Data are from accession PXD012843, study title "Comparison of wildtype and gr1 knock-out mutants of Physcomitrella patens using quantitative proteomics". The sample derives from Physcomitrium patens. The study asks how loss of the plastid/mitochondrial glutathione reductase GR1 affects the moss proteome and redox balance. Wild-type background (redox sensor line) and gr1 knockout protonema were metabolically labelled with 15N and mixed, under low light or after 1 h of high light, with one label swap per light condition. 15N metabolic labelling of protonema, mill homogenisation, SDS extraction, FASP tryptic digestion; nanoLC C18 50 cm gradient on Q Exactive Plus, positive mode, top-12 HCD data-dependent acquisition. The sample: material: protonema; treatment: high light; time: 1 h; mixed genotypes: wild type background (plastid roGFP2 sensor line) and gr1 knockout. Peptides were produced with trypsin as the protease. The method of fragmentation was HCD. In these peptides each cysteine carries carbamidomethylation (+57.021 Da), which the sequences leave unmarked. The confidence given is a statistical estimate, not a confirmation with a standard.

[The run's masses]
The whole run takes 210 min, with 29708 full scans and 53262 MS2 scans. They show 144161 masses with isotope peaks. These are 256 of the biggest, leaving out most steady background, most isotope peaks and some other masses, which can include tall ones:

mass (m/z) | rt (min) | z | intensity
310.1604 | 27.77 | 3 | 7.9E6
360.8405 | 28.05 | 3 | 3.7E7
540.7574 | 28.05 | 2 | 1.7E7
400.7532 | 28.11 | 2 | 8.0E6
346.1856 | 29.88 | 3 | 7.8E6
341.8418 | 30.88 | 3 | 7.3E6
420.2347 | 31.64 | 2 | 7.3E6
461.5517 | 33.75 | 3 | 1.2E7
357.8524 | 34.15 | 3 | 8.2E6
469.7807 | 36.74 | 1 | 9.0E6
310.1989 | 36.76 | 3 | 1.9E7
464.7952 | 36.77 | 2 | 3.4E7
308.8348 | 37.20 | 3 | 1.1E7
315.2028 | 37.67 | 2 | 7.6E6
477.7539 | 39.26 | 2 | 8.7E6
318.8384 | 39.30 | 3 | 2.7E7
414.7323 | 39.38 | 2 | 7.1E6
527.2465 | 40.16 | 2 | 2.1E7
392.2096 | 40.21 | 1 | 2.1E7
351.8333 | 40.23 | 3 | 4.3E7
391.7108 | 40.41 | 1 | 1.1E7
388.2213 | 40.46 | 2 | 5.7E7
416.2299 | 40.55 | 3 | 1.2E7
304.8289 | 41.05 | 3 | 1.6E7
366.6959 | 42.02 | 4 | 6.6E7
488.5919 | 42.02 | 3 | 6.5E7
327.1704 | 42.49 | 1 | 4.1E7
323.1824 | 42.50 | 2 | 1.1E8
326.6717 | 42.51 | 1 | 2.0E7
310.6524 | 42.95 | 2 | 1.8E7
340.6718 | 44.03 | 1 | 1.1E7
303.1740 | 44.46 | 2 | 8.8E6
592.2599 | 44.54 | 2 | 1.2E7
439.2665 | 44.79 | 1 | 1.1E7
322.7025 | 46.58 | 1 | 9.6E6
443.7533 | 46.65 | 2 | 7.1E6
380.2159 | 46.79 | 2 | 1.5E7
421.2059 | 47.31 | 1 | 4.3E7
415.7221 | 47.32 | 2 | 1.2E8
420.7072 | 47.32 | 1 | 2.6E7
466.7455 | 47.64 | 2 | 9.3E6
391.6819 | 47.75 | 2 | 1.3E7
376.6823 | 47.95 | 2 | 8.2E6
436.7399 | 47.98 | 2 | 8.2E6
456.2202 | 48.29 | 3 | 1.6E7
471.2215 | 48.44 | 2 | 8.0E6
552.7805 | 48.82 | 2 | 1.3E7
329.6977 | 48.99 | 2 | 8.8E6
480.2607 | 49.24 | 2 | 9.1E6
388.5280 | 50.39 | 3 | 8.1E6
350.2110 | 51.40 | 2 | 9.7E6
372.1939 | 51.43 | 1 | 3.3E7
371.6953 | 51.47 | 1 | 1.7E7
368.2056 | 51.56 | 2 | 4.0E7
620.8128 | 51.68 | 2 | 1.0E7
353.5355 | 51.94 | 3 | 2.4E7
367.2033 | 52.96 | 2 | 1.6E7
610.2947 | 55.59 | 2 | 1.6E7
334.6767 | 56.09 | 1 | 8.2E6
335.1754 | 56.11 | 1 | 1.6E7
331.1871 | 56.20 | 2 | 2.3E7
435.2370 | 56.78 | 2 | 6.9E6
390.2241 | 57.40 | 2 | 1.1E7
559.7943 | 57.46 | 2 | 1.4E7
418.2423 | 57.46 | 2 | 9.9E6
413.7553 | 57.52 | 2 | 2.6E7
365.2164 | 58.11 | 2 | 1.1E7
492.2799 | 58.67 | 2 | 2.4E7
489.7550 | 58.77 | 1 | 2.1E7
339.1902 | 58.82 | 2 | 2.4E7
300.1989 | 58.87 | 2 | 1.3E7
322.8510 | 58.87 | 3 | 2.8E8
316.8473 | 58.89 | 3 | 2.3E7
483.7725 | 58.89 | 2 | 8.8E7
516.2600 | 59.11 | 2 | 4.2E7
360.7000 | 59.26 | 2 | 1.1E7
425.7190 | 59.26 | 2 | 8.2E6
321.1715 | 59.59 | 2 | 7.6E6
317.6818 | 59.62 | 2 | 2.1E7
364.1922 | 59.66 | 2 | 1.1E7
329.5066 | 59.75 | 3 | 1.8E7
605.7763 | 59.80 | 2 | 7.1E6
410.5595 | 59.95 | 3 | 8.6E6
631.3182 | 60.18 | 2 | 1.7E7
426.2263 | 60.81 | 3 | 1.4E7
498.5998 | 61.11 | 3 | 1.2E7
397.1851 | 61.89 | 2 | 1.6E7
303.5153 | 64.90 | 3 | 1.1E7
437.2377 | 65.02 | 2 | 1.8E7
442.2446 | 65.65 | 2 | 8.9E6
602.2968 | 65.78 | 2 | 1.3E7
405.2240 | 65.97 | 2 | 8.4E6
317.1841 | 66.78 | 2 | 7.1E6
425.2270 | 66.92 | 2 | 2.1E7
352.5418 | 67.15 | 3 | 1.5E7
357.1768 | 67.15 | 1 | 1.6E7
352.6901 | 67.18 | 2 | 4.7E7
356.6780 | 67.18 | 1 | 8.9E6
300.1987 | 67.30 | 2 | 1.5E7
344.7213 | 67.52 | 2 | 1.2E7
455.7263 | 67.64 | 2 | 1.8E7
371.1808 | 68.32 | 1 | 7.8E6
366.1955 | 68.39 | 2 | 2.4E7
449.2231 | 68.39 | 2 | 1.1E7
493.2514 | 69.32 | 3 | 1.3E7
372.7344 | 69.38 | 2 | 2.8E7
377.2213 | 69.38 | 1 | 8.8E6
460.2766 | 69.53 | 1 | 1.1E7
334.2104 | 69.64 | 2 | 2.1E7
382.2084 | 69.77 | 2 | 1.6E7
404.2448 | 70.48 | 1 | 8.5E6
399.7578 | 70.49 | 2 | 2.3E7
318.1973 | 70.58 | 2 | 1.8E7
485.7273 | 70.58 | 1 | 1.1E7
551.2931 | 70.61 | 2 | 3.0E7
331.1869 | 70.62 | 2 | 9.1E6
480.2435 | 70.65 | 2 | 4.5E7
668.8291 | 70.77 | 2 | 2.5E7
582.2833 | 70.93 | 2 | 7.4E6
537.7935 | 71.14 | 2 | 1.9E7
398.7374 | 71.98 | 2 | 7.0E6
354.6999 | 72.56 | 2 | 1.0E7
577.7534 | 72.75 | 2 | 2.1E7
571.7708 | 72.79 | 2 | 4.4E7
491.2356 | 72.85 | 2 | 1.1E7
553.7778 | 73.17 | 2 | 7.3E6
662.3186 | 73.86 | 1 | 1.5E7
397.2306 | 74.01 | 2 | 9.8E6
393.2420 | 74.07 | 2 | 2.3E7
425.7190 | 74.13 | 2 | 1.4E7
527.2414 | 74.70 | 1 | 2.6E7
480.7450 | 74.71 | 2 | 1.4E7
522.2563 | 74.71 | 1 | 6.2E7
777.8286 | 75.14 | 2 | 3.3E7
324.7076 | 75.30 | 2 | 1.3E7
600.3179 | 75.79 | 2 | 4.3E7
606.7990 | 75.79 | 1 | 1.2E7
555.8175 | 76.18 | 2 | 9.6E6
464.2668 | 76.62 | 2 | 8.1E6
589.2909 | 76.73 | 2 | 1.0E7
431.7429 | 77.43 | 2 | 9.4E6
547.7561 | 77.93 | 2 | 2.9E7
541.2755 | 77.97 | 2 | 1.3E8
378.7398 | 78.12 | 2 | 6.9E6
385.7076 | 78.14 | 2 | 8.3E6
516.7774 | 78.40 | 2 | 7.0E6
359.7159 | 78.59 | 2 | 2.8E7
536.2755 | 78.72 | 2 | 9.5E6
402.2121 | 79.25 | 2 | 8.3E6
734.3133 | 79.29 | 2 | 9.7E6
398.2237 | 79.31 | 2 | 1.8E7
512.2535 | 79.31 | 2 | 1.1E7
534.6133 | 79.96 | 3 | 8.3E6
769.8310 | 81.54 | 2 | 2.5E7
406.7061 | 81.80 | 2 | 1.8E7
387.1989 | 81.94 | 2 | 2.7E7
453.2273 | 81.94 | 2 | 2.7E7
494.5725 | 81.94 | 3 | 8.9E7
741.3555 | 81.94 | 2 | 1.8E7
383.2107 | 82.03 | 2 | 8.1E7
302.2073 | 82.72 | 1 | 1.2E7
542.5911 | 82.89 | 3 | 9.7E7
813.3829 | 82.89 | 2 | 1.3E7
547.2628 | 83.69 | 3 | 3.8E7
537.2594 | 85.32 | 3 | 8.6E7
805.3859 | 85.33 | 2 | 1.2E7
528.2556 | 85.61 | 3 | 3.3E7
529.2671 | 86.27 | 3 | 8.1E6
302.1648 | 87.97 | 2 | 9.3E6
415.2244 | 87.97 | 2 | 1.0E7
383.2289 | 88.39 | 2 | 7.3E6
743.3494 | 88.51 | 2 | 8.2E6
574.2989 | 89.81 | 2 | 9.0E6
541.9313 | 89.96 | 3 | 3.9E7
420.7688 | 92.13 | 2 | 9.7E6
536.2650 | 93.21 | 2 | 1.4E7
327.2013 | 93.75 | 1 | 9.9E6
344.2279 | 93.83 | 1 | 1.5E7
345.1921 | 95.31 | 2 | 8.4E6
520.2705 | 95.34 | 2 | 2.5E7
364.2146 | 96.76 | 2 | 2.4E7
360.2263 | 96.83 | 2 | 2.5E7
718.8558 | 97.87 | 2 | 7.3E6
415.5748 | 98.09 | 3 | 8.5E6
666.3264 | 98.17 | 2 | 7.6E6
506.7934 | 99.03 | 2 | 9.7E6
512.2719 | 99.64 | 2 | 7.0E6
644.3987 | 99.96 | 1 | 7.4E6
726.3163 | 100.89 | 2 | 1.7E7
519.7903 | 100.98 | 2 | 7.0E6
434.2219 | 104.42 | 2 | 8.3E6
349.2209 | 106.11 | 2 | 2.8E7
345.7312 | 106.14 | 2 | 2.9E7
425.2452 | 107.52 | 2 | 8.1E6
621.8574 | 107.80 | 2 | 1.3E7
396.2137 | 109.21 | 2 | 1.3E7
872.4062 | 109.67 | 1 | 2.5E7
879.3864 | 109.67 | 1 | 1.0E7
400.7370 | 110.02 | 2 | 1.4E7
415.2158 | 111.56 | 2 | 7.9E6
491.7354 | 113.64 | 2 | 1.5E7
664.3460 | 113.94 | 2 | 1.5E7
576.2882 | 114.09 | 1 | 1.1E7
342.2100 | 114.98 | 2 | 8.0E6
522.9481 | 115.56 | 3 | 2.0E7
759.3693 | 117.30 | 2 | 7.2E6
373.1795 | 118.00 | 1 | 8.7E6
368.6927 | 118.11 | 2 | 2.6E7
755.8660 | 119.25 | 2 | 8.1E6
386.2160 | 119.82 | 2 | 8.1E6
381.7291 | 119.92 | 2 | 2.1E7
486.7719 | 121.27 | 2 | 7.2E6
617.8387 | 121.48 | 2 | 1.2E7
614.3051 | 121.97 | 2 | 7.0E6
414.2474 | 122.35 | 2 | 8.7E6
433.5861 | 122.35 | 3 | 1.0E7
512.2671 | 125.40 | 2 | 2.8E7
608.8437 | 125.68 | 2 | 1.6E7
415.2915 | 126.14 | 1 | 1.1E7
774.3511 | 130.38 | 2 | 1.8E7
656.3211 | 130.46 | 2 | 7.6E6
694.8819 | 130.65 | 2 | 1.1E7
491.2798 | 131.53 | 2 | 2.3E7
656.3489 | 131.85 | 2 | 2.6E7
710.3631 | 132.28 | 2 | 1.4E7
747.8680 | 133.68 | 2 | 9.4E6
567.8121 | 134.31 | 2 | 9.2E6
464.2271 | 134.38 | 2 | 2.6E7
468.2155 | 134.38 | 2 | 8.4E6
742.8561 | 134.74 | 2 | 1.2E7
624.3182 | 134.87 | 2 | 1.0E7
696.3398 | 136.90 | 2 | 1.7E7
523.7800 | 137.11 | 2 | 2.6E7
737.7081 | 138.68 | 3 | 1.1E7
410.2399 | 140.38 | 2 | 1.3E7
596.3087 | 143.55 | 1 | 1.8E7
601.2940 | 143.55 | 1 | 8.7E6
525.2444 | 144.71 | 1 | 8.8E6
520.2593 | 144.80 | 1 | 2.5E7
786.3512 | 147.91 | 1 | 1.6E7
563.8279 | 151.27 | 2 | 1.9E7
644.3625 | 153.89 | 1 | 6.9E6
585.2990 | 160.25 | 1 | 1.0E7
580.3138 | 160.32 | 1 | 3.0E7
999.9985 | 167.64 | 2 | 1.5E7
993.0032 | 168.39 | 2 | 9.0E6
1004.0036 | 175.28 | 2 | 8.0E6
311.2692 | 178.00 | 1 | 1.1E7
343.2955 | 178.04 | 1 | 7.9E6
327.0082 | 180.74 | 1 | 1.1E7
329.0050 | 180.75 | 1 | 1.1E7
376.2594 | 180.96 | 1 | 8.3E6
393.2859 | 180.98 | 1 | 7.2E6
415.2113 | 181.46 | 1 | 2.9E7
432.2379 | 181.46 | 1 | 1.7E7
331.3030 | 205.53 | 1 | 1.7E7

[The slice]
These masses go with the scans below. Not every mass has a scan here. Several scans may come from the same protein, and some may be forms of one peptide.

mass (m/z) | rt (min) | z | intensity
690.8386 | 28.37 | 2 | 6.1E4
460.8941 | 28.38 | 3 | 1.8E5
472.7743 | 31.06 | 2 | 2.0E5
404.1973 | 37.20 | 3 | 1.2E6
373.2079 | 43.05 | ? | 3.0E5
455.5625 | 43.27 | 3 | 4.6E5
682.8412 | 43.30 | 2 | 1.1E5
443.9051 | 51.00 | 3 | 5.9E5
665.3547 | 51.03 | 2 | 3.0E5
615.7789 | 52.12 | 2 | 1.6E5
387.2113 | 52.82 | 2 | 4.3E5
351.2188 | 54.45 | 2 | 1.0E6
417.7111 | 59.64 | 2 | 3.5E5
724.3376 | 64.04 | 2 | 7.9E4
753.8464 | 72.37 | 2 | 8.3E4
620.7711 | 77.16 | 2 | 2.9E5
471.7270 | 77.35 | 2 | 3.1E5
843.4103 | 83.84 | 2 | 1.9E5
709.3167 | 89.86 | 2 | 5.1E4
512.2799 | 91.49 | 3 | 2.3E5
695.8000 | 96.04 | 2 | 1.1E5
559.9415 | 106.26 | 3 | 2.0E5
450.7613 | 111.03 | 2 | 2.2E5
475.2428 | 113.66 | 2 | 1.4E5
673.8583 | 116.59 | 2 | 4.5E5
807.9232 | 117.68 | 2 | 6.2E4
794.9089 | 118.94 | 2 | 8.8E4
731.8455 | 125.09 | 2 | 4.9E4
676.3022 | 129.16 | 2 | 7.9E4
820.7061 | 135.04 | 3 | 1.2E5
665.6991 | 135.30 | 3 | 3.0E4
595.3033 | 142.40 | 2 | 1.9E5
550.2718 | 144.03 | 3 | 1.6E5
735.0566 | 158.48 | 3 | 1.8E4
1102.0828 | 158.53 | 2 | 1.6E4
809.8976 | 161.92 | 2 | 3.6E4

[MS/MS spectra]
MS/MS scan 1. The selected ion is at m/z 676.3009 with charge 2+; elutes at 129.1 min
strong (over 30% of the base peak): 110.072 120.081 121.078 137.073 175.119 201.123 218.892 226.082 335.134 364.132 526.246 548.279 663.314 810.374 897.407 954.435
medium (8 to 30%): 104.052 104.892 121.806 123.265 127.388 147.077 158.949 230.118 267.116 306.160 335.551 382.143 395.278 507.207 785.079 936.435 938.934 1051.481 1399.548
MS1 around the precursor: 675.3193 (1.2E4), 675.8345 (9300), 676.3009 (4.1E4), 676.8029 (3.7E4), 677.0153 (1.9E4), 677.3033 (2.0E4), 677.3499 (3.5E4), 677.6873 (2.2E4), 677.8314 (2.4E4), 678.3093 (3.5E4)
Ion assignments: y6 at 810.374 | y8 at 954.435 | y7 at 897.407 | y9^2 at 526.246 | y5 at 663.314 | y4 at 548.279 | y1 at 175.119 | b2-H2O at 226.082 | immonium F at 120.081 | y9 at 1051.481 | immonium M at 104.052 | y2 at 306.160 | y8-H2O at 936.435
Likeliest peptide: ENGPGSFDELMR
Estimated probability: 0.99
Source protein: HVA22-like protein (LOC112277669, A9TSJ6)

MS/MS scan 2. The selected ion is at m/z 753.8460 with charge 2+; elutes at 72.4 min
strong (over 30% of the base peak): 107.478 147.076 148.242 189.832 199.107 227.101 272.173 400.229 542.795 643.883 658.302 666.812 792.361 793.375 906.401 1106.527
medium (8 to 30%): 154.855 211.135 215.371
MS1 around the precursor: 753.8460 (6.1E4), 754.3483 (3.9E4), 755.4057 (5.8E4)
Ion assignments: y7 at 906.401 | y11^2 at 666.812 | y9 at 1106.527 | y3 at 400.229 | internal-PE at 227.101 | a2 at 147.076 | internal-PE-CO at 199.107 | y2 at 272.173 | y11-NH3^2 at 658.302 | y6 at 792.361
Likeliest peptide: SSPESINNYDQPR
Estimated probability: 0.99
Source protein: Myb-like domain-containing protein (LOC112273491, A0A2K1IUS1)

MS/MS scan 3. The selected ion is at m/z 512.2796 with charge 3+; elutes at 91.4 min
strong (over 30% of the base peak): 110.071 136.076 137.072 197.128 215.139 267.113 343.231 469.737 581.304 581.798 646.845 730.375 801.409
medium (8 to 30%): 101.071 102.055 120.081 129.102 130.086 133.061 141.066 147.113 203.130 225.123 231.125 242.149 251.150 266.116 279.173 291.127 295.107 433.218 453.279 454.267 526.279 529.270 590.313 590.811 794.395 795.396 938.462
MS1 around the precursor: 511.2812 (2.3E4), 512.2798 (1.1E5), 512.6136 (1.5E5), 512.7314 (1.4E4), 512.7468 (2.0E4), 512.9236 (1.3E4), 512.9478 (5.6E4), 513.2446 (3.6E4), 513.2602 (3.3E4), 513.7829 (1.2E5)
Ion assignments: y9^2 at 469.737 | a2 at 215.139 | internal-PV at 197.128 | y7 at 730.375 | y11-NH3^2 at 581.798 | y8 at 801.409 | y11-H2O^2 at 581.304 | immonium H at 110.071 | y3 at 343.231 | y12^2 at 646.845 | y10^2 at 526.279 | internal-LH at 251.150 | y1 at 147.113 | internal-IQ at 242.149 | y1-H2O at 129.102 | y9 at 938.462 | y11^2 isotope at 590.811 | a1 at 102.055 | b2-H2O at 225.123 | y4-NH3 at 454.267 | immonium Q at 101.071 | y11^2 at 590.313 | y1-NH3 at 130.086 | y4-H2O at 453.279
Likeliest peptide: ELIQLHASGDQPVK
Estimated probability: 0.99
Source protein: FAD-binding PCMH-type domain-containing protein (LOC112283902, A0A2K1KH35)

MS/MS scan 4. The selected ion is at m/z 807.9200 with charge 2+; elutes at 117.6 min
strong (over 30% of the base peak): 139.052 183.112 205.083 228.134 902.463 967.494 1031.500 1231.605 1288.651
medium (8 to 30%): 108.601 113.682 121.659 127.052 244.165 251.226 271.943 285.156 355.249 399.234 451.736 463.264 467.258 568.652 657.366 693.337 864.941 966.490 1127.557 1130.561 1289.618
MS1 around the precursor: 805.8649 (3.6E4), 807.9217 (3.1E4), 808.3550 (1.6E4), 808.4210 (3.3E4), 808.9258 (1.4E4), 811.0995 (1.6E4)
Ion assignments: b3 at 228.134 | y8 at 902.463 | y9 at 1031.500 | y12 at 1288.651 | y11 at 1231.605 | y10 at 1130.561 | b6-H2O at 467.258 | y8^2 at 451.736
Likeliest peptide: GAVVGTVEPVDEVTSR
Estimated probability: 0.90
Source protein: Myb-like domain-containing protein (LOC112273491, A0A2K1IUS1)

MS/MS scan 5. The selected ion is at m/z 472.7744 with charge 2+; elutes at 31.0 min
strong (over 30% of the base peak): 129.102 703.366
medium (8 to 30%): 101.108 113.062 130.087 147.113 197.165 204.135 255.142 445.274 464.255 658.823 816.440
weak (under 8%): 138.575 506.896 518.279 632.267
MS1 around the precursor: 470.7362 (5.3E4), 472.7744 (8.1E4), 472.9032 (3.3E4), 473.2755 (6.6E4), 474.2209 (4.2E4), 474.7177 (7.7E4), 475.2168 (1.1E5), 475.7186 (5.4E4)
Ion assignments: y1-H2O at 129.102 | y6 at 703.366 | y7 at 816.440 | y2 at 204.135 | y4 at 445.274 | y1-NH3 at 130.087 | a1 at 101.108 | y1 at 147.113 | parent-NH3^2 at 464.255
Likeliest peptide: KIEELQGK
Estimated probability: 0.99
Source protein: Ubiquitin receptor RAD23 (LOC112274407, A0A7I4C9R7)

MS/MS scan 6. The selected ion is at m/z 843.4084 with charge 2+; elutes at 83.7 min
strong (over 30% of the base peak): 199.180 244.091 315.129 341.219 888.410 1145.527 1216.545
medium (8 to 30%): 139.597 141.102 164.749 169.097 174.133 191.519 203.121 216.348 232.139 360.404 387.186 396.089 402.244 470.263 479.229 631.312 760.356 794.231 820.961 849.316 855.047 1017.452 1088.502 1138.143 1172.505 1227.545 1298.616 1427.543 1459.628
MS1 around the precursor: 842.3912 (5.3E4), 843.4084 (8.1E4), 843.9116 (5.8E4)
Ion assignments: y13 at 1145.527 | y10 at 888.410 | a2 at 199.180 | y14 at 1216.545 | internal-NE at 244.091 | internal-NEA at 315.129 | b3 at 341.219 | y7 at 631.312 | y11 at 1017.452 | y16 at 1459.628 | y2 at 232.139 | y8 at 760.356 | y12 at 1088.502 | y4 at 402.244 | b4 at 470.263
Likeliest peptide: LINEAGAEGAEGGDAVGR
Estimated probability: 0.99
Source protein: Ubiquitin receptor RAD23 (LOC112274407, A0A7I4C9R7)

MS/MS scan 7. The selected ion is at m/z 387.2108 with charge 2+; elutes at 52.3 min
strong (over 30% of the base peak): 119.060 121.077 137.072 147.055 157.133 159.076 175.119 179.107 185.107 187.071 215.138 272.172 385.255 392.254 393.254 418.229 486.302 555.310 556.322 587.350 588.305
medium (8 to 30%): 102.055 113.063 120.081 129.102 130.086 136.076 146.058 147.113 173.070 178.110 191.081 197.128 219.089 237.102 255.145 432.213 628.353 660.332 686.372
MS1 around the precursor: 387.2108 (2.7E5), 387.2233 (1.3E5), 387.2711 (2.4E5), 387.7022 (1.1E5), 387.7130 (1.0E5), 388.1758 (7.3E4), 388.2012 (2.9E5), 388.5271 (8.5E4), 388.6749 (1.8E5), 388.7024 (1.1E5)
Ion assignments: y1 at 175.119 | a2 at 159.076 | y4 at 486.302 | y5 at 587.350 | y3 at 385.255 | y2 at 272.172 | b2 at 187.071 | y2-NH3 at 255.145
Likeliest peptide: DATTLPR
Estimated probability: 0.95
Source protein: FAD-binding PCMH-type domain-containing protein (LOC112283902, A0A2K1KH35)

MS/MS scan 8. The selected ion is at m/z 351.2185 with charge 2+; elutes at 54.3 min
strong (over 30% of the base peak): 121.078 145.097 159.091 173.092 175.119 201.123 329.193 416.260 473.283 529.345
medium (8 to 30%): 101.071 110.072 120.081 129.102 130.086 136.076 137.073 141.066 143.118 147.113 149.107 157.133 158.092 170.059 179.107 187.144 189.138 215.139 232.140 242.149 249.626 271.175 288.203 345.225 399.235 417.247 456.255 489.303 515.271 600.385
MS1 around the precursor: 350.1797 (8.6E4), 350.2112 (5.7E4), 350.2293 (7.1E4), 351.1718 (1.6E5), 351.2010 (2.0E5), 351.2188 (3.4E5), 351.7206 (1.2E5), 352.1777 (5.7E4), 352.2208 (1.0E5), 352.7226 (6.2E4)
Ion assignments: a2 at 145.097 | y5 at 529.345 | y1 at 175.119 | y4 at 416.260 | b2 at 173.092 | y3 at 345.225 | y6 at 600.385 | y1-NH3 at 158.092 | y2 at 232.140 | internal-ALG at 242.149 | y4-NH3 at 399.235
Likeliest peptide: TAIALGR
Estimated probability: 0.99
Source protein: Uncharacterized protein (LOC112287050, A0A7I4EH18)

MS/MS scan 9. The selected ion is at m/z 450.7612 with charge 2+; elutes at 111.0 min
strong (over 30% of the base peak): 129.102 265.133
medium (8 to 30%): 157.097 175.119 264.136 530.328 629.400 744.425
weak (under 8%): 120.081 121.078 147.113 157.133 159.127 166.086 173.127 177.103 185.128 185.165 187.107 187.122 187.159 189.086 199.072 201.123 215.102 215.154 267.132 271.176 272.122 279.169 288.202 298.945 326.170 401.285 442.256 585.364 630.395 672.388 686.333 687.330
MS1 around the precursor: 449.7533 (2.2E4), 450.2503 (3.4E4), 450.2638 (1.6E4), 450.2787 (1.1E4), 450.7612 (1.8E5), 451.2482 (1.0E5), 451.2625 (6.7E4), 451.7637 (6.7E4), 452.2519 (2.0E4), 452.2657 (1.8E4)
Ion assignments: a2 at 129.102 | y6 at 744.425 | b2 at 157.097 | y4 at 530.328 | y1 at 175.119 | y5 at 629.400 | internal-VD-CO at 187.107 | y3 at 401.285 | y2 at 288.202 | b3 at 272.122 | internal-VD at 215.102 | y2-NH3 at 271.176
Likeliest peptide: GVDVELIR
Estimated probability: 0.99
Source protein: uracil phosphoribosyltransferase (LOC112286473, A0A2K1K4D0)

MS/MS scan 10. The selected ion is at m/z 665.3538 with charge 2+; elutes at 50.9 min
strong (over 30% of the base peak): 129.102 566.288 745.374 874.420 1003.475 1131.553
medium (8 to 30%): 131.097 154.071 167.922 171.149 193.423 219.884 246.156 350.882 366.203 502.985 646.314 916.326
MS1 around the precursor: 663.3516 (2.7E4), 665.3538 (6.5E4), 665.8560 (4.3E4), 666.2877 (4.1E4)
Ion assignments: y10^2 at 566.288 | y8 at 874.420 | y9 at 1003.475 | y10 at 1131.553 | y7 at 745.374 | a2 at 171.149 | y2 at 246.156 | y6 at 646.314
Likeliest peptide: VVKEEVAEAEAR
Estimated probability: 0.99
Source protein: FAD-binding PCMH-type domain-containing protein (LOC112283902, A0A2K1KH35)

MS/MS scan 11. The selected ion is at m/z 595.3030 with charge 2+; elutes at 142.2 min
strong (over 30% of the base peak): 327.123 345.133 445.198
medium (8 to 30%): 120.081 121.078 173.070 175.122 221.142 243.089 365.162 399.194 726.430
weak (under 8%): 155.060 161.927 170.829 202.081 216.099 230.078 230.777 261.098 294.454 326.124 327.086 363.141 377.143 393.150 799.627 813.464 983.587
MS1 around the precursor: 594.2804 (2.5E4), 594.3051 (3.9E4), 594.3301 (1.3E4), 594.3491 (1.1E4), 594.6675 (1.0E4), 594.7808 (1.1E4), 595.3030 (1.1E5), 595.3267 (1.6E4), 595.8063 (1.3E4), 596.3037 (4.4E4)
Ion assignments: y6 at 726.430 | immonium F at 120.081 | y1 at 175.122 | b3 at 377.143 | y7 at 813.464 | a2 at 202.081 | b2 at 230.078
Likeliest peptide: NDFSPPPIFR
Estimated probability: 0.90
Source protein: uracil phosphoribosyltransferase (LOC112286473, A0A2K1K4D0)

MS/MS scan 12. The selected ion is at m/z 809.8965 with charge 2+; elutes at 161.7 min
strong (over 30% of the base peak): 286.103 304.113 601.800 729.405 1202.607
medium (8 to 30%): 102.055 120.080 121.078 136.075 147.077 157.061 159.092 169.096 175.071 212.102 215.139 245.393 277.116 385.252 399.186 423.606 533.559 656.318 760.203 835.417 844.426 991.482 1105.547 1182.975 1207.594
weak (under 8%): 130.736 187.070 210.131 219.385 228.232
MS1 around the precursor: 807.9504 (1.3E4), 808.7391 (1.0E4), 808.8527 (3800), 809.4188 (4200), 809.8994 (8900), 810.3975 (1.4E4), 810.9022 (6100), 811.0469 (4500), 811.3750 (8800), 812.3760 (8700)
Ion assignments: y10 at 1202.607 | b3-H2O at 286.103 | b3 at 304.113 | y10^2 at 601.800 | y6 at 729.405 | b2-H2O at 157.061 | immonium F at 120.080 | internal-PN at 212.102 | a2 at 147.077 | y8 at 991.482 | immonium E at 102.055 | b2 at 175.071 | y7 at 844.426 | immonium W at 159.092 | y9 at 1105.547 | b4-H2O at 399.186 | y3 at 385.252
Likeliest peptide: SSELPNFDWTGPLR
Estimated probability: 0.99
Source protein: Methionine aminopeptidase (LOC112274504, A9U3S4)

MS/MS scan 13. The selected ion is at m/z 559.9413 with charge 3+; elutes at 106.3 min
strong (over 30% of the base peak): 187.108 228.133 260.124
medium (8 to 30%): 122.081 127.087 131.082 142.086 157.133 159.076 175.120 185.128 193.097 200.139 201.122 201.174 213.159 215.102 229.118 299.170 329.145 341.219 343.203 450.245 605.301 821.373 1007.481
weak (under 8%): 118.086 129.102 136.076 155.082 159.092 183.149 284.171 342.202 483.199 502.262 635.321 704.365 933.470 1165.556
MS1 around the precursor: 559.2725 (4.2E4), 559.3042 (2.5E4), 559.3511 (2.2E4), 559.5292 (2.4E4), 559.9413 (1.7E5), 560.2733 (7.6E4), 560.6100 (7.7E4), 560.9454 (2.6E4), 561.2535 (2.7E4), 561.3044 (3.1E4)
Ion assignments: a2 at 187.108 | y7 at 821.373 | b3 at 329.145 | y9 at 1007.481 | b2 at 215.102 | internal-NLA at 299.170 | y5 at 605.301 | immonium Y at 136.076 | y11 at 1165.556 | y1-H2O at 129.102 | y2 at 284.171
Likeliest peptide: DVNLASASVSEAYSHK
Estimated probability: 0.90
Source protein: FAD-binding PCMH-type domain-containing protein (LOC112283902, A0A2K1KH35)

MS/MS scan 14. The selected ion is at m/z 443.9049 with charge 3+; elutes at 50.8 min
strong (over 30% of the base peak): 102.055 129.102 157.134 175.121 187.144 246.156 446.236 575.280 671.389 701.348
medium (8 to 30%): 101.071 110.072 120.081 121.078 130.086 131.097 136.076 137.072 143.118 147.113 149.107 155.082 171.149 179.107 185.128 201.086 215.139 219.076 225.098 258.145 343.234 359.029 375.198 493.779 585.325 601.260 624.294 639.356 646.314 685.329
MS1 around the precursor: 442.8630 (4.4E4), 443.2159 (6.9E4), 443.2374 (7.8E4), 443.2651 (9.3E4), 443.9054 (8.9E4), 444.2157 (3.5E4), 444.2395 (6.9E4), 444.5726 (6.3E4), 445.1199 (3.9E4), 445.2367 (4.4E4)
Ion assignments: y1 at 175.121 | y2 at 246.156 | immonium E at 102.055 | y4 at 446.236 | y5 at 575.280 | a2 at 171.149 | y6 at 646.314 | b5 at 585.325 | y3 at 375.198
Likeliest peptide: VVKEEVAEAEAR
Estimated probability: 0.99
Source protein: FAD-binding PCMH-type domain-containing protein (LOC112283902, A0A2K1KH35)

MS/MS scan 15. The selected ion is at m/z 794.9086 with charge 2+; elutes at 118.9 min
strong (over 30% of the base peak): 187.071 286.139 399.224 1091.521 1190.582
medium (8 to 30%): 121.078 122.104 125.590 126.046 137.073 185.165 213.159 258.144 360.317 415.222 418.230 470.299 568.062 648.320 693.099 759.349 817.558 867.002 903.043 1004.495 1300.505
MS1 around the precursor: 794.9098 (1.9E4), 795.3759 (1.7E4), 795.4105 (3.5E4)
Ion assignments: b3 at 286.139 | y10 at 1091.521 | y11 at 1190.582 | b2 at 187.071 | b4 at 399.224 | internal-VI-CO at 185.165 | y4 at 418.230 | y6 at 648.320 | a3 at 258.144 | internal-VI at 213.159 | y9 at 1004.495 | y7-NH3 at 759.349 | internal-IVSD at 415.222
Likeliest peptide: GEVIVSDLQTEN(deam)GVK
Estimated probability: 0.90
Source protein: FAD-binding PCMH-type domain-containing protein (LOC112283902, A0A2K1KH35)

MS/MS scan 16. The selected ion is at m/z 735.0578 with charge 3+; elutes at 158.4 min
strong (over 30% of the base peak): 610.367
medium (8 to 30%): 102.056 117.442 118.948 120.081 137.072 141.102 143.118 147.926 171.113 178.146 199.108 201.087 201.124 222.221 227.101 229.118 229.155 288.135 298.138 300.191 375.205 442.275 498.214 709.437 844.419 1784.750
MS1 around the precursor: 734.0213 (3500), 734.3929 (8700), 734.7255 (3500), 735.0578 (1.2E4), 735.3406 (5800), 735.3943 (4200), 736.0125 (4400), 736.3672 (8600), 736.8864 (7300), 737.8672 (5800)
Ion assignments: y6 at 610.367 | internal-PEA at 298.138 | b2 at 171.113 | y4 at 442.275 | immonium E at 102.056 | y7 at 709.437 | a2 at 143.118
Likeliest peptide: AVEYLYSGIPEAAEVPAPVAR isolated at M+1
Estimated probability: 0.60
Source protein: Ubiquitin receptor RAD23 (LOC112274407, A0A7I4C9R7), if the peptide is right

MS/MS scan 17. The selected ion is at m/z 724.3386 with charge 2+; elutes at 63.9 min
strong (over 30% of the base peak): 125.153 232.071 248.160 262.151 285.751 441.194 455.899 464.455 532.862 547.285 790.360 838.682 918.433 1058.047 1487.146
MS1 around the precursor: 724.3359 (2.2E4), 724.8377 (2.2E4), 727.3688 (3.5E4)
Ion assignments: y5 at 547.285 | y8 at 918.433 | y7 at 790.360 | y2 at 262.151 | b4-H2O at 441.194
Likeliest peptide: ETDLAQQDGVESR
Estimated probability: 0.90
Source protein: CS domain-containing protein (LOC112280294, A0A2K1L7F1)

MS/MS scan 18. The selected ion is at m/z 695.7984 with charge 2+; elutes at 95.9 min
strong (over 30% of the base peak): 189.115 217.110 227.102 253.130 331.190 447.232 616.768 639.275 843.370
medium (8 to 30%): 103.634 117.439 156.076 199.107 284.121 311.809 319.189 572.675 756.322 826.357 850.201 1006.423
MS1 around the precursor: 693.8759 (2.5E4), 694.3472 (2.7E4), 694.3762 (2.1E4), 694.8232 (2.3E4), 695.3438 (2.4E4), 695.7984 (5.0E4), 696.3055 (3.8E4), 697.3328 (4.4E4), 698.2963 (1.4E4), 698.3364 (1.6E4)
Ion assignments: y2 at 253.130 | y7 at 843.370 | y10^2 at 616.768 | y8 at 1006.423 | y1 at 156.076 | y6 at 756.322 | internal-GPE at 284.121
Likeliest peptide: TGPEYSELCTPH
Estimated probability: 0.99
Source protein: FAD-binding PCMH-type domain-containing protein (LOC112283902, A0A2K1KH35)

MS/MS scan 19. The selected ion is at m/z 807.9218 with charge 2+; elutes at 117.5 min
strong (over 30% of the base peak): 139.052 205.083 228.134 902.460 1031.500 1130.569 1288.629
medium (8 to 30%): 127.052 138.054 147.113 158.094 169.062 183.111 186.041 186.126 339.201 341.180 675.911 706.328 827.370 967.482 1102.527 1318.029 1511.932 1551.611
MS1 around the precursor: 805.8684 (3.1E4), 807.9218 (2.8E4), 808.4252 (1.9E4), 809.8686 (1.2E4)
The same precursor as scan 4 and at about the same time. Recurring here: scan 4's b3, y8, y9, y10 and y12.
Ion assignments: b3 at 228.134 | y8 at 902.460 | y12 at 1288.629 | y10 at 1130.569 | y9 at 1031.500 | y6 at 706.328 | y1-NH3 at 158.094
Likeliest peptide: GAVVGTVEPVDEVTSR
Estimated probability: 0.90
Source protein: Myb-like domain-containing protein (LOC112273491, A0A2K1IUS1)

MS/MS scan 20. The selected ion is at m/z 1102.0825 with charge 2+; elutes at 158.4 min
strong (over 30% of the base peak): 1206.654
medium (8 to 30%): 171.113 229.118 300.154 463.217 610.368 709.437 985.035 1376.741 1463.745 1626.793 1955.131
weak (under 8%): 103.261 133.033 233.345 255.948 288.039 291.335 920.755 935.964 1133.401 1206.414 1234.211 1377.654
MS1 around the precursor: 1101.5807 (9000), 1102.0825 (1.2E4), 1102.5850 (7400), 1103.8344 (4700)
Ion assignments: y12 at 1206.654 | y6 at 610.368 | y14 at 1376.741 | b4 at 463.217 | b2 at 171.113 | y7 at 709.437 | b3 at 300.154 | internal-VE at 229.118
Likeliest peptide: AVEYLYSGIPEAAEVPAPVAR isolated at M+1
Estimated probability: 0.90
Source protein: Ubiquitin receptor RAD23 (LOC112274407, A0A7I4C9R7)

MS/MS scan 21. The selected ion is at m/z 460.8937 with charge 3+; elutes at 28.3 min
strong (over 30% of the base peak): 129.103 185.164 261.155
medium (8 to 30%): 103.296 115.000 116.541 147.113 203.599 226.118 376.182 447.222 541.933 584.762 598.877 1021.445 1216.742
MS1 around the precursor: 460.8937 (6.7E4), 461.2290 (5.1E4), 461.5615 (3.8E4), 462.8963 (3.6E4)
Ion assignments: y1-H2O at 129.103 | y2 at 261.155 | a2 at 185.164 | y10^2 at 584.762 | y4 at 447.222 | y3 at 376.182 | y1 at 147.113
Likeliest peptide: VLKDETTM(ox)ADNK
Estimated probability: 0.90
Source protein: Ubiquitin receptor RAD23 (LOC112274407, A0A7I4C9R7)

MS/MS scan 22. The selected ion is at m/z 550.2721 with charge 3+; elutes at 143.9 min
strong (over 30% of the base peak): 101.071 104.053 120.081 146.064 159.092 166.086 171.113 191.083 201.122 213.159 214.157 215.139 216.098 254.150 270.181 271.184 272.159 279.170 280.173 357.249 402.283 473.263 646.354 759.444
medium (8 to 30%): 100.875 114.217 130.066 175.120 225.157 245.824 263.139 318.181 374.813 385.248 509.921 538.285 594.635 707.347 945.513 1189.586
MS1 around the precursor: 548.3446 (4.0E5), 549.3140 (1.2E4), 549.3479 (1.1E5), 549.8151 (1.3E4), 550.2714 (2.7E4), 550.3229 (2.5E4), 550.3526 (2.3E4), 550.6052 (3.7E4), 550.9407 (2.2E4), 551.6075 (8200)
Ion assignments: immonium M at 104.053 | immonium W at 159.092 | y5 at 646.354 | immonium Q at 101.071 | y6 at 759.444 | y7^2 at 473.263 | y3 at 402.283 | a2 at 191.083 | y9 at 1189.586 | y7 at 945.513 | y1 at 175.120
Likeliest peptide: MSQLDEWIEDVKR
Estimated probability: 0.99
Source protein: FAD-binding PCMH-type domain-containing protein (LOC112283902, A0A2K1KH35)

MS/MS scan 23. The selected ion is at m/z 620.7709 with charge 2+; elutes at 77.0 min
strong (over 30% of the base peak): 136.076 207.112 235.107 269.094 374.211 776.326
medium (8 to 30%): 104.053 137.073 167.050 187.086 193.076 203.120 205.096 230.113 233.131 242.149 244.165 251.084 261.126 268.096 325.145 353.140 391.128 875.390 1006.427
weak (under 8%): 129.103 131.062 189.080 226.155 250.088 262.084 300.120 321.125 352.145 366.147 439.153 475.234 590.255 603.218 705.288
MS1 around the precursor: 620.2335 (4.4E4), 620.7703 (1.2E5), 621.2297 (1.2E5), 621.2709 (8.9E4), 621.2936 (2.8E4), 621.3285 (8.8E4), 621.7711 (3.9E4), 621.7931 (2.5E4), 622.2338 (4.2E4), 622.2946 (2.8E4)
Ion assignments: immonium Y at 136.076 | b2 at 235.107 | y7 at 776.326 | a2 at 207.112 | y2 at 244.165 | y8 at 875.390 | y9 at 1006.427 | immonium M at 104.053 | y4 at 475.234 | y2-H2O at 226.155 | y6 at 705.288 | b3 at 366.147 | y1-H2O at 129.103 | y5 at 590.255
Likeliest peptide: YAMVADDCAPK
Estimated probability: 0.99
Source protein: FAD-binding PCMH-type domain-containing protein (LOC112283902, A0A2K1KH35)

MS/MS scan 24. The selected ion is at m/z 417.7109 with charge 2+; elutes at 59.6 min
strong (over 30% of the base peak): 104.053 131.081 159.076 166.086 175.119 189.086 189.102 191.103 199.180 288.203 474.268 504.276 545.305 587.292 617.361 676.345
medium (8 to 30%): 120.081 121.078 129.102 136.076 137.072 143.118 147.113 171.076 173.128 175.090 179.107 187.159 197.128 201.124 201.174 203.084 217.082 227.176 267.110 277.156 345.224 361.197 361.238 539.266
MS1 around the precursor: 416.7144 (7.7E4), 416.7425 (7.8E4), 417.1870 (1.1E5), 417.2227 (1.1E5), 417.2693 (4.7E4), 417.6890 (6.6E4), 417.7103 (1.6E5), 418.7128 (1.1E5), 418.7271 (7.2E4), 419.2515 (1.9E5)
Ion assignments: y5 at 545.305 | immonium M at 104.053 | a2 at 131.081 | y6 at 676.345 | y1 at 175.119 | y4 at 474.268 | b2 at 159.076 | y3 at 345.224
Likeliest peptide: SAMAELGR
Estimated probability: 0.99
Source protein: uracil phosphoribosyltransferase (LOC112286473, A0A2K1K4D0)

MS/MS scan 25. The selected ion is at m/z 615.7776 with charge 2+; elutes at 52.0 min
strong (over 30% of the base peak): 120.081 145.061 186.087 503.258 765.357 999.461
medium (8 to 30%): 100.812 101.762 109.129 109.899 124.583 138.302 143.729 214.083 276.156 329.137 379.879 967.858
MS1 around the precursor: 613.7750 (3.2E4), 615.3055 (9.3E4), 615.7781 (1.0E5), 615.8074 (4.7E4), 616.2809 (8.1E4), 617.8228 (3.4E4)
Ion assignments: y7 at 765.357 | b2 at 145.061 | y9 at 999.461 | immonium F at 120.081 | y2 at 276.156 | b3-H2O at 214.083
Likeliest peptide: SGSSFSSSVEEK
Estimated probability: 0.90
Source protein: Uncharacterized protein (LOC112288816, A0A2K1JT76)

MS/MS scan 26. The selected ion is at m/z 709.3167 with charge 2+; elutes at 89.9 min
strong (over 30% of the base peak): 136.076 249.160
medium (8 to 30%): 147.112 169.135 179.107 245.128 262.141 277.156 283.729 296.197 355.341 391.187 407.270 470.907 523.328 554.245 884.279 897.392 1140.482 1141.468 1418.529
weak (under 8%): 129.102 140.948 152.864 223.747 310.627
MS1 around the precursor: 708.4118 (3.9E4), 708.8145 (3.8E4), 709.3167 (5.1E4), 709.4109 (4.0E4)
Ion assignments: immonium Y at 136.076 | a2 at 249.160 | y9 at 1140.482 | y2 at 262.141 | y7 at 897.392 | y1 at 147.112 | y4 at 554.245 | b2 at 277.156 | y3 at 391.187 | y1-H2O at 129.102
Likeliest peptide: YLNEDEVYEDK isolated at M+1
Estimated probability: 0.99
Source protein: Myb-like domain-containing protein (LOC112273491, A0A2K1IUS1)

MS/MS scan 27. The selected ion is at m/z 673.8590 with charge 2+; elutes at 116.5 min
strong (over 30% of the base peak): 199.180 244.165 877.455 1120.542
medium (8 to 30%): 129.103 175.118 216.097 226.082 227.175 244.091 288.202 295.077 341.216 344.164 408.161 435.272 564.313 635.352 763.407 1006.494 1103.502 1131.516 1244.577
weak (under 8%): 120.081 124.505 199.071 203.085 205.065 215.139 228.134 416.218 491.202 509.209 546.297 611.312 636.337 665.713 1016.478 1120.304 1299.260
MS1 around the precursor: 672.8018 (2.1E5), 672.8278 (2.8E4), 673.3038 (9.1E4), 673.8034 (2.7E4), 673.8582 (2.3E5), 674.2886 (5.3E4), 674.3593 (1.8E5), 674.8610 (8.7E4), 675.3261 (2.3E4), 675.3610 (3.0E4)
Ion assignments: a2 at 199.180 | y9 at 1120.542 | y7 at 877.455 | y5 at 635.352 | b2 at 227.175 | y1 at 175.118 | y3 at 435.272 | y8 at 1006.494 | y6 at 763.407 | y4 at 564.313 | internal-NE-CO at 216.097 | internal-NE at 244.091 | y9-NH3 at 1103.502 | y2 at 288.202 | b3 at 341.216 | internal-NE-H2O at 226.082 | internal-IN at 228.134 | immonium F at 120.081 | y4-H2O at 546.297
Likeliest peptide: LINENQAEFLR
Estimated probability: 0.99
Source protein: Ubiquitin receptor RAD23 (LOC112274407, A0A7I4C9R7)

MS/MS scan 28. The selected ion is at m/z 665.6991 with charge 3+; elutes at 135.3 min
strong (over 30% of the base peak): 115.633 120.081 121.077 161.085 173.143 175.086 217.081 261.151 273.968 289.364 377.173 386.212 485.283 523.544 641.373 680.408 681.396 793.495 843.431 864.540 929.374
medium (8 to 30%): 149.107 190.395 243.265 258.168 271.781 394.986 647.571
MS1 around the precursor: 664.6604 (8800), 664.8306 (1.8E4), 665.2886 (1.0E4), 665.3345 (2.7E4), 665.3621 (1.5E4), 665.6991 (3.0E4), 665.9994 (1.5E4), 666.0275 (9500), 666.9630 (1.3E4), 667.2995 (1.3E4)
Ion assignments: y3 at 386.212 | y4 at 485.283 | b6 at 680.408 | b7 at 793.495 | y6 at 641.373 | y8 at 843.431
Likeliest peptide: RPDVIVIATDASDGVVPNR isolated at M+1
Estimated probability: 0.90
Source protein: Myb-like domain-containing protein (LOC112273491, A0A2K1IUS1)

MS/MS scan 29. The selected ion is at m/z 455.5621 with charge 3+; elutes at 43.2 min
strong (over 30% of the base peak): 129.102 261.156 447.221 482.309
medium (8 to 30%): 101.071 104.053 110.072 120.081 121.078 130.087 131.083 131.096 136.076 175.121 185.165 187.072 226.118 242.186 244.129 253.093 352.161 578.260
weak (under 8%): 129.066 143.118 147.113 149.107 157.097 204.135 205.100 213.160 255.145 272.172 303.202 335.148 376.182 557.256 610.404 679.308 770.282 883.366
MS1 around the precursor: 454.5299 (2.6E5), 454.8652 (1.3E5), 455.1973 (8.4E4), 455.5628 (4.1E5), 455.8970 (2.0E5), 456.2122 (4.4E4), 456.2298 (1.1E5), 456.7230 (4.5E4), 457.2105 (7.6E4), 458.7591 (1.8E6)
Compared with scan 21, the neutral mass is about 15.99 Da lighter. The peaks in common include scan 21's y1, y2, y3 and y4.
Ion assignments: y1-H2O at 129.102 | y4 at 447.221 | y2 at 261.156 | a2 at 185.165 | immonium M at 104.053 | y5 at 578.260 | y2^2 at 131.083 | y1-NH3 at 130.087 | y2-NH3 at 244.129 | y1 at 147.113 | y6 at 679.308 | y3 at 376.182 | b2 at 213.160
Likeliest peptide: VLKDETTMADNK
Estimated probability: 0.99
Source protein: Ubiquitin receptor RAD23 (LOC112274407, A0A7I4C9R7)

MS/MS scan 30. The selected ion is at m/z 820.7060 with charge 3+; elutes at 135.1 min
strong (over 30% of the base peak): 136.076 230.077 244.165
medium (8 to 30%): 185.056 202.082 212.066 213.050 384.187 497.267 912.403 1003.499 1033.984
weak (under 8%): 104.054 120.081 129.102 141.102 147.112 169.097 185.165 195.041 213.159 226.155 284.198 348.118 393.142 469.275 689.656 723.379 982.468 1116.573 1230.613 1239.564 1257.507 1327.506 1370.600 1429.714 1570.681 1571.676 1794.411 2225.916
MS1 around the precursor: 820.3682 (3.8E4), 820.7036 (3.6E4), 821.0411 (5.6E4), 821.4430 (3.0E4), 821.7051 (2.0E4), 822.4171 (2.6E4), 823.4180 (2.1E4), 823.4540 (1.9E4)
Ion assignments: b2 at 230.077 | y2 at 244.165 | immonium Y at 136.076 | y18^2 at 1033.984 | b2-H2O at 212.066 | a2 at 202.082 | b2-NH3 at 213.050 | internal-PATNI at 497.267 | internal-PATN at 384.187 | y8 at 982.468 | immonium M at 104.054 | y10 at 1239.564 | y1-H2O at 129.102 | y13 isotope at 1571.676 | y1 at 147.112 | y11 at 1370.600 | internal-PA at 169.097 | y6 at 723.379 | b3 at 393.142 | y18^3 at 689.656 | y2-H2O at 226.155 | internal-PA-CO at 141.102 | y13 at 1570.681
Likeliest peptide: DNYPATNIAEMQEMQNLHDPK isolated at M+1
Estimated probability: 0.90
Source protein: FAD-binding PCMH-type domain-containing protein (LOC112283902, A0A2K1KH35)

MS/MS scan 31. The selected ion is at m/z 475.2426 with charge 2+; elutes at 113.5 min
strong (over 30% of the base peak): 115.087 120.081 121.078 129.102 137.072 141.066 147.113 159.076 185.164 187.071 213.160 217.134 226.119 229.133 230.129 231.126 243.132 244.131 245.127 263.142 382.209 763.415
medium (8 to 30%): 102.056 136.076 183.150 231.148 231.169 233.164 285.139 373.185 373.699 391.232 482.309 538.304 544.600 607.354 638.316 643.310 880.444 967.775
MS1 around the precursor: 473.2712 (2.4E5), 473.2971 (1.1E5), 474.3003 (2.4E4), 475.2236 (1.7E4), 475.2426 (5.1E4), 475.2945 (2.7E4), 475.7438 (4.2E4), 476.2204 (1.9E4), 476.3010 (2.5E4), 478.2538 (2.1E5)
Ion assignments: y6^2 at 382.209 | immonium F at 120.081 | y6 at 763.415 | y1 at 147.113 | y1-H2O at 129.102 | a2 at 159.076 | b2 at 187.071 | y4 at 538.304 | internal-PQF at 373.185 | y3 at 391.232 | y6-NH3^2 at 373.699
Likeliest peptide: ADPQFPFK
Estimated probability: 0.90
Source protein: Uncharacterized protein (LOC112288816, A0A2K1JT76)

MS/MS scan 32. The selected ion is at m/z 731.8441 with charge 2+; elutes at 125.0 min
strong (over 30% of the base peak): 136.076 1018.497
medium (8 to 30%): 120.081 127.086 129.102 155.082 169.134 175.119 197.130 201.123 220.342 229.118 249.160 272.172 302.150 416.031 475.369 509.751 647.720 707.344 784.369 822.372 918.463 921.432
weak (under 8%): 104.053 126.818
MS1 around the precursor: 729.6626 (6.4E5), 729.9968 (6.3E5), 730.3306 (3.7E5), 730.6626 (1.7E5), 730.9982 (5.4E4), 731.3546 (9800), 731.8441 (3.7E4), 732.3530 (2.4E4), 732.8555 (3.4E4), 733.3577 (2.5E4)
Ion assignments: y9 at 1018.497 | b2 at 229.118 | y1 at 175.119 | y9^2 at 509.751 | y6 at 707.344 | y7 at 822.372 | y8 at 921.432 | immonium F at 120.081 | a2 at 201.123
Likeliest peptide: IDESPVDGNVFDR
Estimated probability: 0.99
Source protein: Myb-like domain-containing protein (LOC112273491, A0A2K1IUS1)

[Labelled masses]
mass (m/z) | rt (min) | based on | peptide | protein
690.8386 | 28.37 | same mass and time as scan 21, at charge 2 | VLKDETTM(ox)ADNK | Ubiquitin receptor RAD23 (A0A7I4C9R7)
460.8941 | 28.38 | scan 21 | VLKDETTM(ox)ADNK | Ubiquitin receptor RAD23 (A0A7I4C9R7)
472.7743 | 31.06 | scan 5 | KIEELQGK | Ubiquitin receptor RAD23 (A0A7I4C9R7)
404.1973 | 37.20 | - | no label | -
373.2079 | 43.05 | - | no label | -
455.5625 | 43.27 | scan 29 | VLKDETTMADNK | Ubiquitin receptor RAD23 (A0A7I4C9R7)
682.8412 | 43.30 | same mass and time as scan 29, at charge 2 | VLKDETTMADNK | Ubiquitin receptor RAD23 (A0A7I4C9R7)
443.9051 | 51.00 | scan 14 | VVKEEVAEAEAR | FAD-binding PCMH-type domain-containing protein (A0A2K1KH35)
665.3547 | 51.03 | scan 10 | VVKEEVAEAEAR | FAD-binding PCMH-type domain-containing protein (A0A2K1KH35)
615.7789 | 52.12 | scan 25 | SGSSFSSSVEEK | Uncharacterized protein (A0A2K1JT76)
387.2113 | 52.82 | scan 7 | DATTLPR | FAD-binding PCMH-type domain-containing protein (A0A2K1KH35)
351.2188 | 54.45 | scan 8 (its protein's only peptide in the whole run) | TAIALGR | Uncharacterized protein (A0A7I4EH18) (rests on one peptide)
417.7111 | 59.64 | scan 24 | SAMAELGR | uracil phosphoribosyltransferase (A0A2K1K4D0)
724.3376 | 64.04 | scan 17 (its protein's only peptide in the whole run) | ETDLAQQDGVESR | CS domain-containing protein (A0A2K1L7F1) (rests on one peptide)
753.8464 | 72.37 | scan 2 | SSPESINNYDQPR | Myb-like domain-containing protein (A0A2K1IUS1)
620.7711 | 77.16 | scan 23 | YAMVADDCAPK | FAD-binding PCMH-type domain-containing protein (A0A2K1KH35)
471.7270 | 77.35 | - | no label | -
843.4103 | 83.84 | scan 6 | LINEAGAEGAEGGDAVGR | Ubiquitin receptor RAD23 (A0A7I4C9R7)
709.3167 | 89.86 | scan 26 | YLNEDEVYEDK isolated at M+1 | Myb-like domain-containing protein (A0A2K1IUS1)
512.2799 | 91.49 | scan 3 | ELIQLHASGDQPVK | FAD-binding PCMH-type domain-containing protein (A0A2K1KH35)
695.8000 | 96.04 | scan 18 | TGPEYSELCTPH | FAD-binding PCMH-type domain-containing protein (A0A2K1KH35)
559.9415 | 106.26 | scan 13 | DVNLASASVSEAYSHK | FAD-binding PCMH-type domain-containing protein (A0A2K1KH35)
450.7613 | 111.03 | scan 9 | GVDVELIR | uracil phosphoribosyltransferase (A0A2K1K4D0)
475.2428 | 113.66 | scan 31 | ADPQFPFK | Uncharacterized protein (A0A2K1JT76)
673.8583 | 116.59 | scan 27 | LINENQAEFLR | Ubiquitin receptor RAD23 (A0A7I4C9R7)
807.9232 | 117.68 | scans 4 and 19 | GAVVGTVEPVDEVTSR | Myb-like domain-containing protein (A0A2K1IUS1)
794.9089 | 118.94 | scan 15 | GEVIVSDLQTEN(deam)GVK | FAD-binding PCMH-type domain-containing protein (A0A2K1KH35)
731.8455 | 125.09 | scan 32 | IDESPVDGNVFDR | Myb-like domain-containing protein (A0A2K1IUS1)
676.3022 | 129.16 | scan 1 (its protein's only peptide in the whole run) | ENGPGSFDELMR | HVA22-like protein (A9TSJ6) (rests on one peptide)
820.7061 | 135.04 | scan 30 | DNYPATNIAEMQEMQNLHDPK isolated at M+1 | FAD-binding PCMH-type domain-containing protein (A0A2K1KH35)
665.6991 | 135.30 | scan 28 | RPDVIVIATDASDGVVPNR isolated at M+1 | Myb-like domain-containing protein (A0A2K1IUS1)
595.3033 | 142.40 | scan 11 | NDFSPPPIFR | uracil phosphoribosyltransferase (A0A2K1K4D0)
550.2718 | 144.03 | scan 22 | MSQLDEWIEDVKR | FAD-binding PCMH-type domain-containing protein (A0A2K1KH35)
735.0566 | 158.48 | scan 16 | AVEYLYSGIPEAAEVPAPVAR isolated at M+1 (uncertain) | Ubiquitin receptor RAD23 (A0A7I4C9R7), if the peptide is right
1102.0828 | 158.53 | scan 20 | AVEYLYSGIPEAAEVPAPVAR isolated at M+1 | Ubiquitin receptor RAD23 (A0A7I4C9R7)
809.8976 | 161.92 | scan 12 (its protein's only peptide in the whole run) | SSELPNFDWTGPLR | Methionine aminopeptidase (A9U3S4) (rests on one peptide)

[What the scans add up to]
- Scans 2, 4, 19, 26, 28 and 32: 5 peptides of Myb-like domain-containing protein (LOC112273491, A0A2K1IUS1). These scans cover residues 265-277, 587-597, 671-702 and 721-736 of its 988 residues.
- Scans 3, 7, 10, 13, 14, 15, 18, 22, 23 and 30: 9 peptides of FAD-binding PCMH-type domain-containing protein (LOC112283902, A0A2K1KH35). These scans cover residues 34-49, 80-93, 226-240, 321-327, 403-413, 434-458, 556-576 and 591-602 of its 643 residues.
- Scans 5, 6, 20, 21, 27 and 29: 5 peptides of Ubiquitin receptor RAD23 (LOC112274407, A0A7I4C9R7). These scans cover residues 29-36, 52-63, 190-210 and 306-334 of its 393 residues. Scan 16 may belong here too.
- Scans 9, 11 and 24: 3 peptides of uracil phosphoribosyltransferase (LOC112286473, A0A2K1K4D0). These scans cover residues 104-121 and 237-244 of its 297 residues.
- Scans 25 and 31: 2 peptides of Uncharacterized protein (LOC112288816, A0A2K1JT76). These scans cover residues 131-138 and 341-352 of its 372 residues.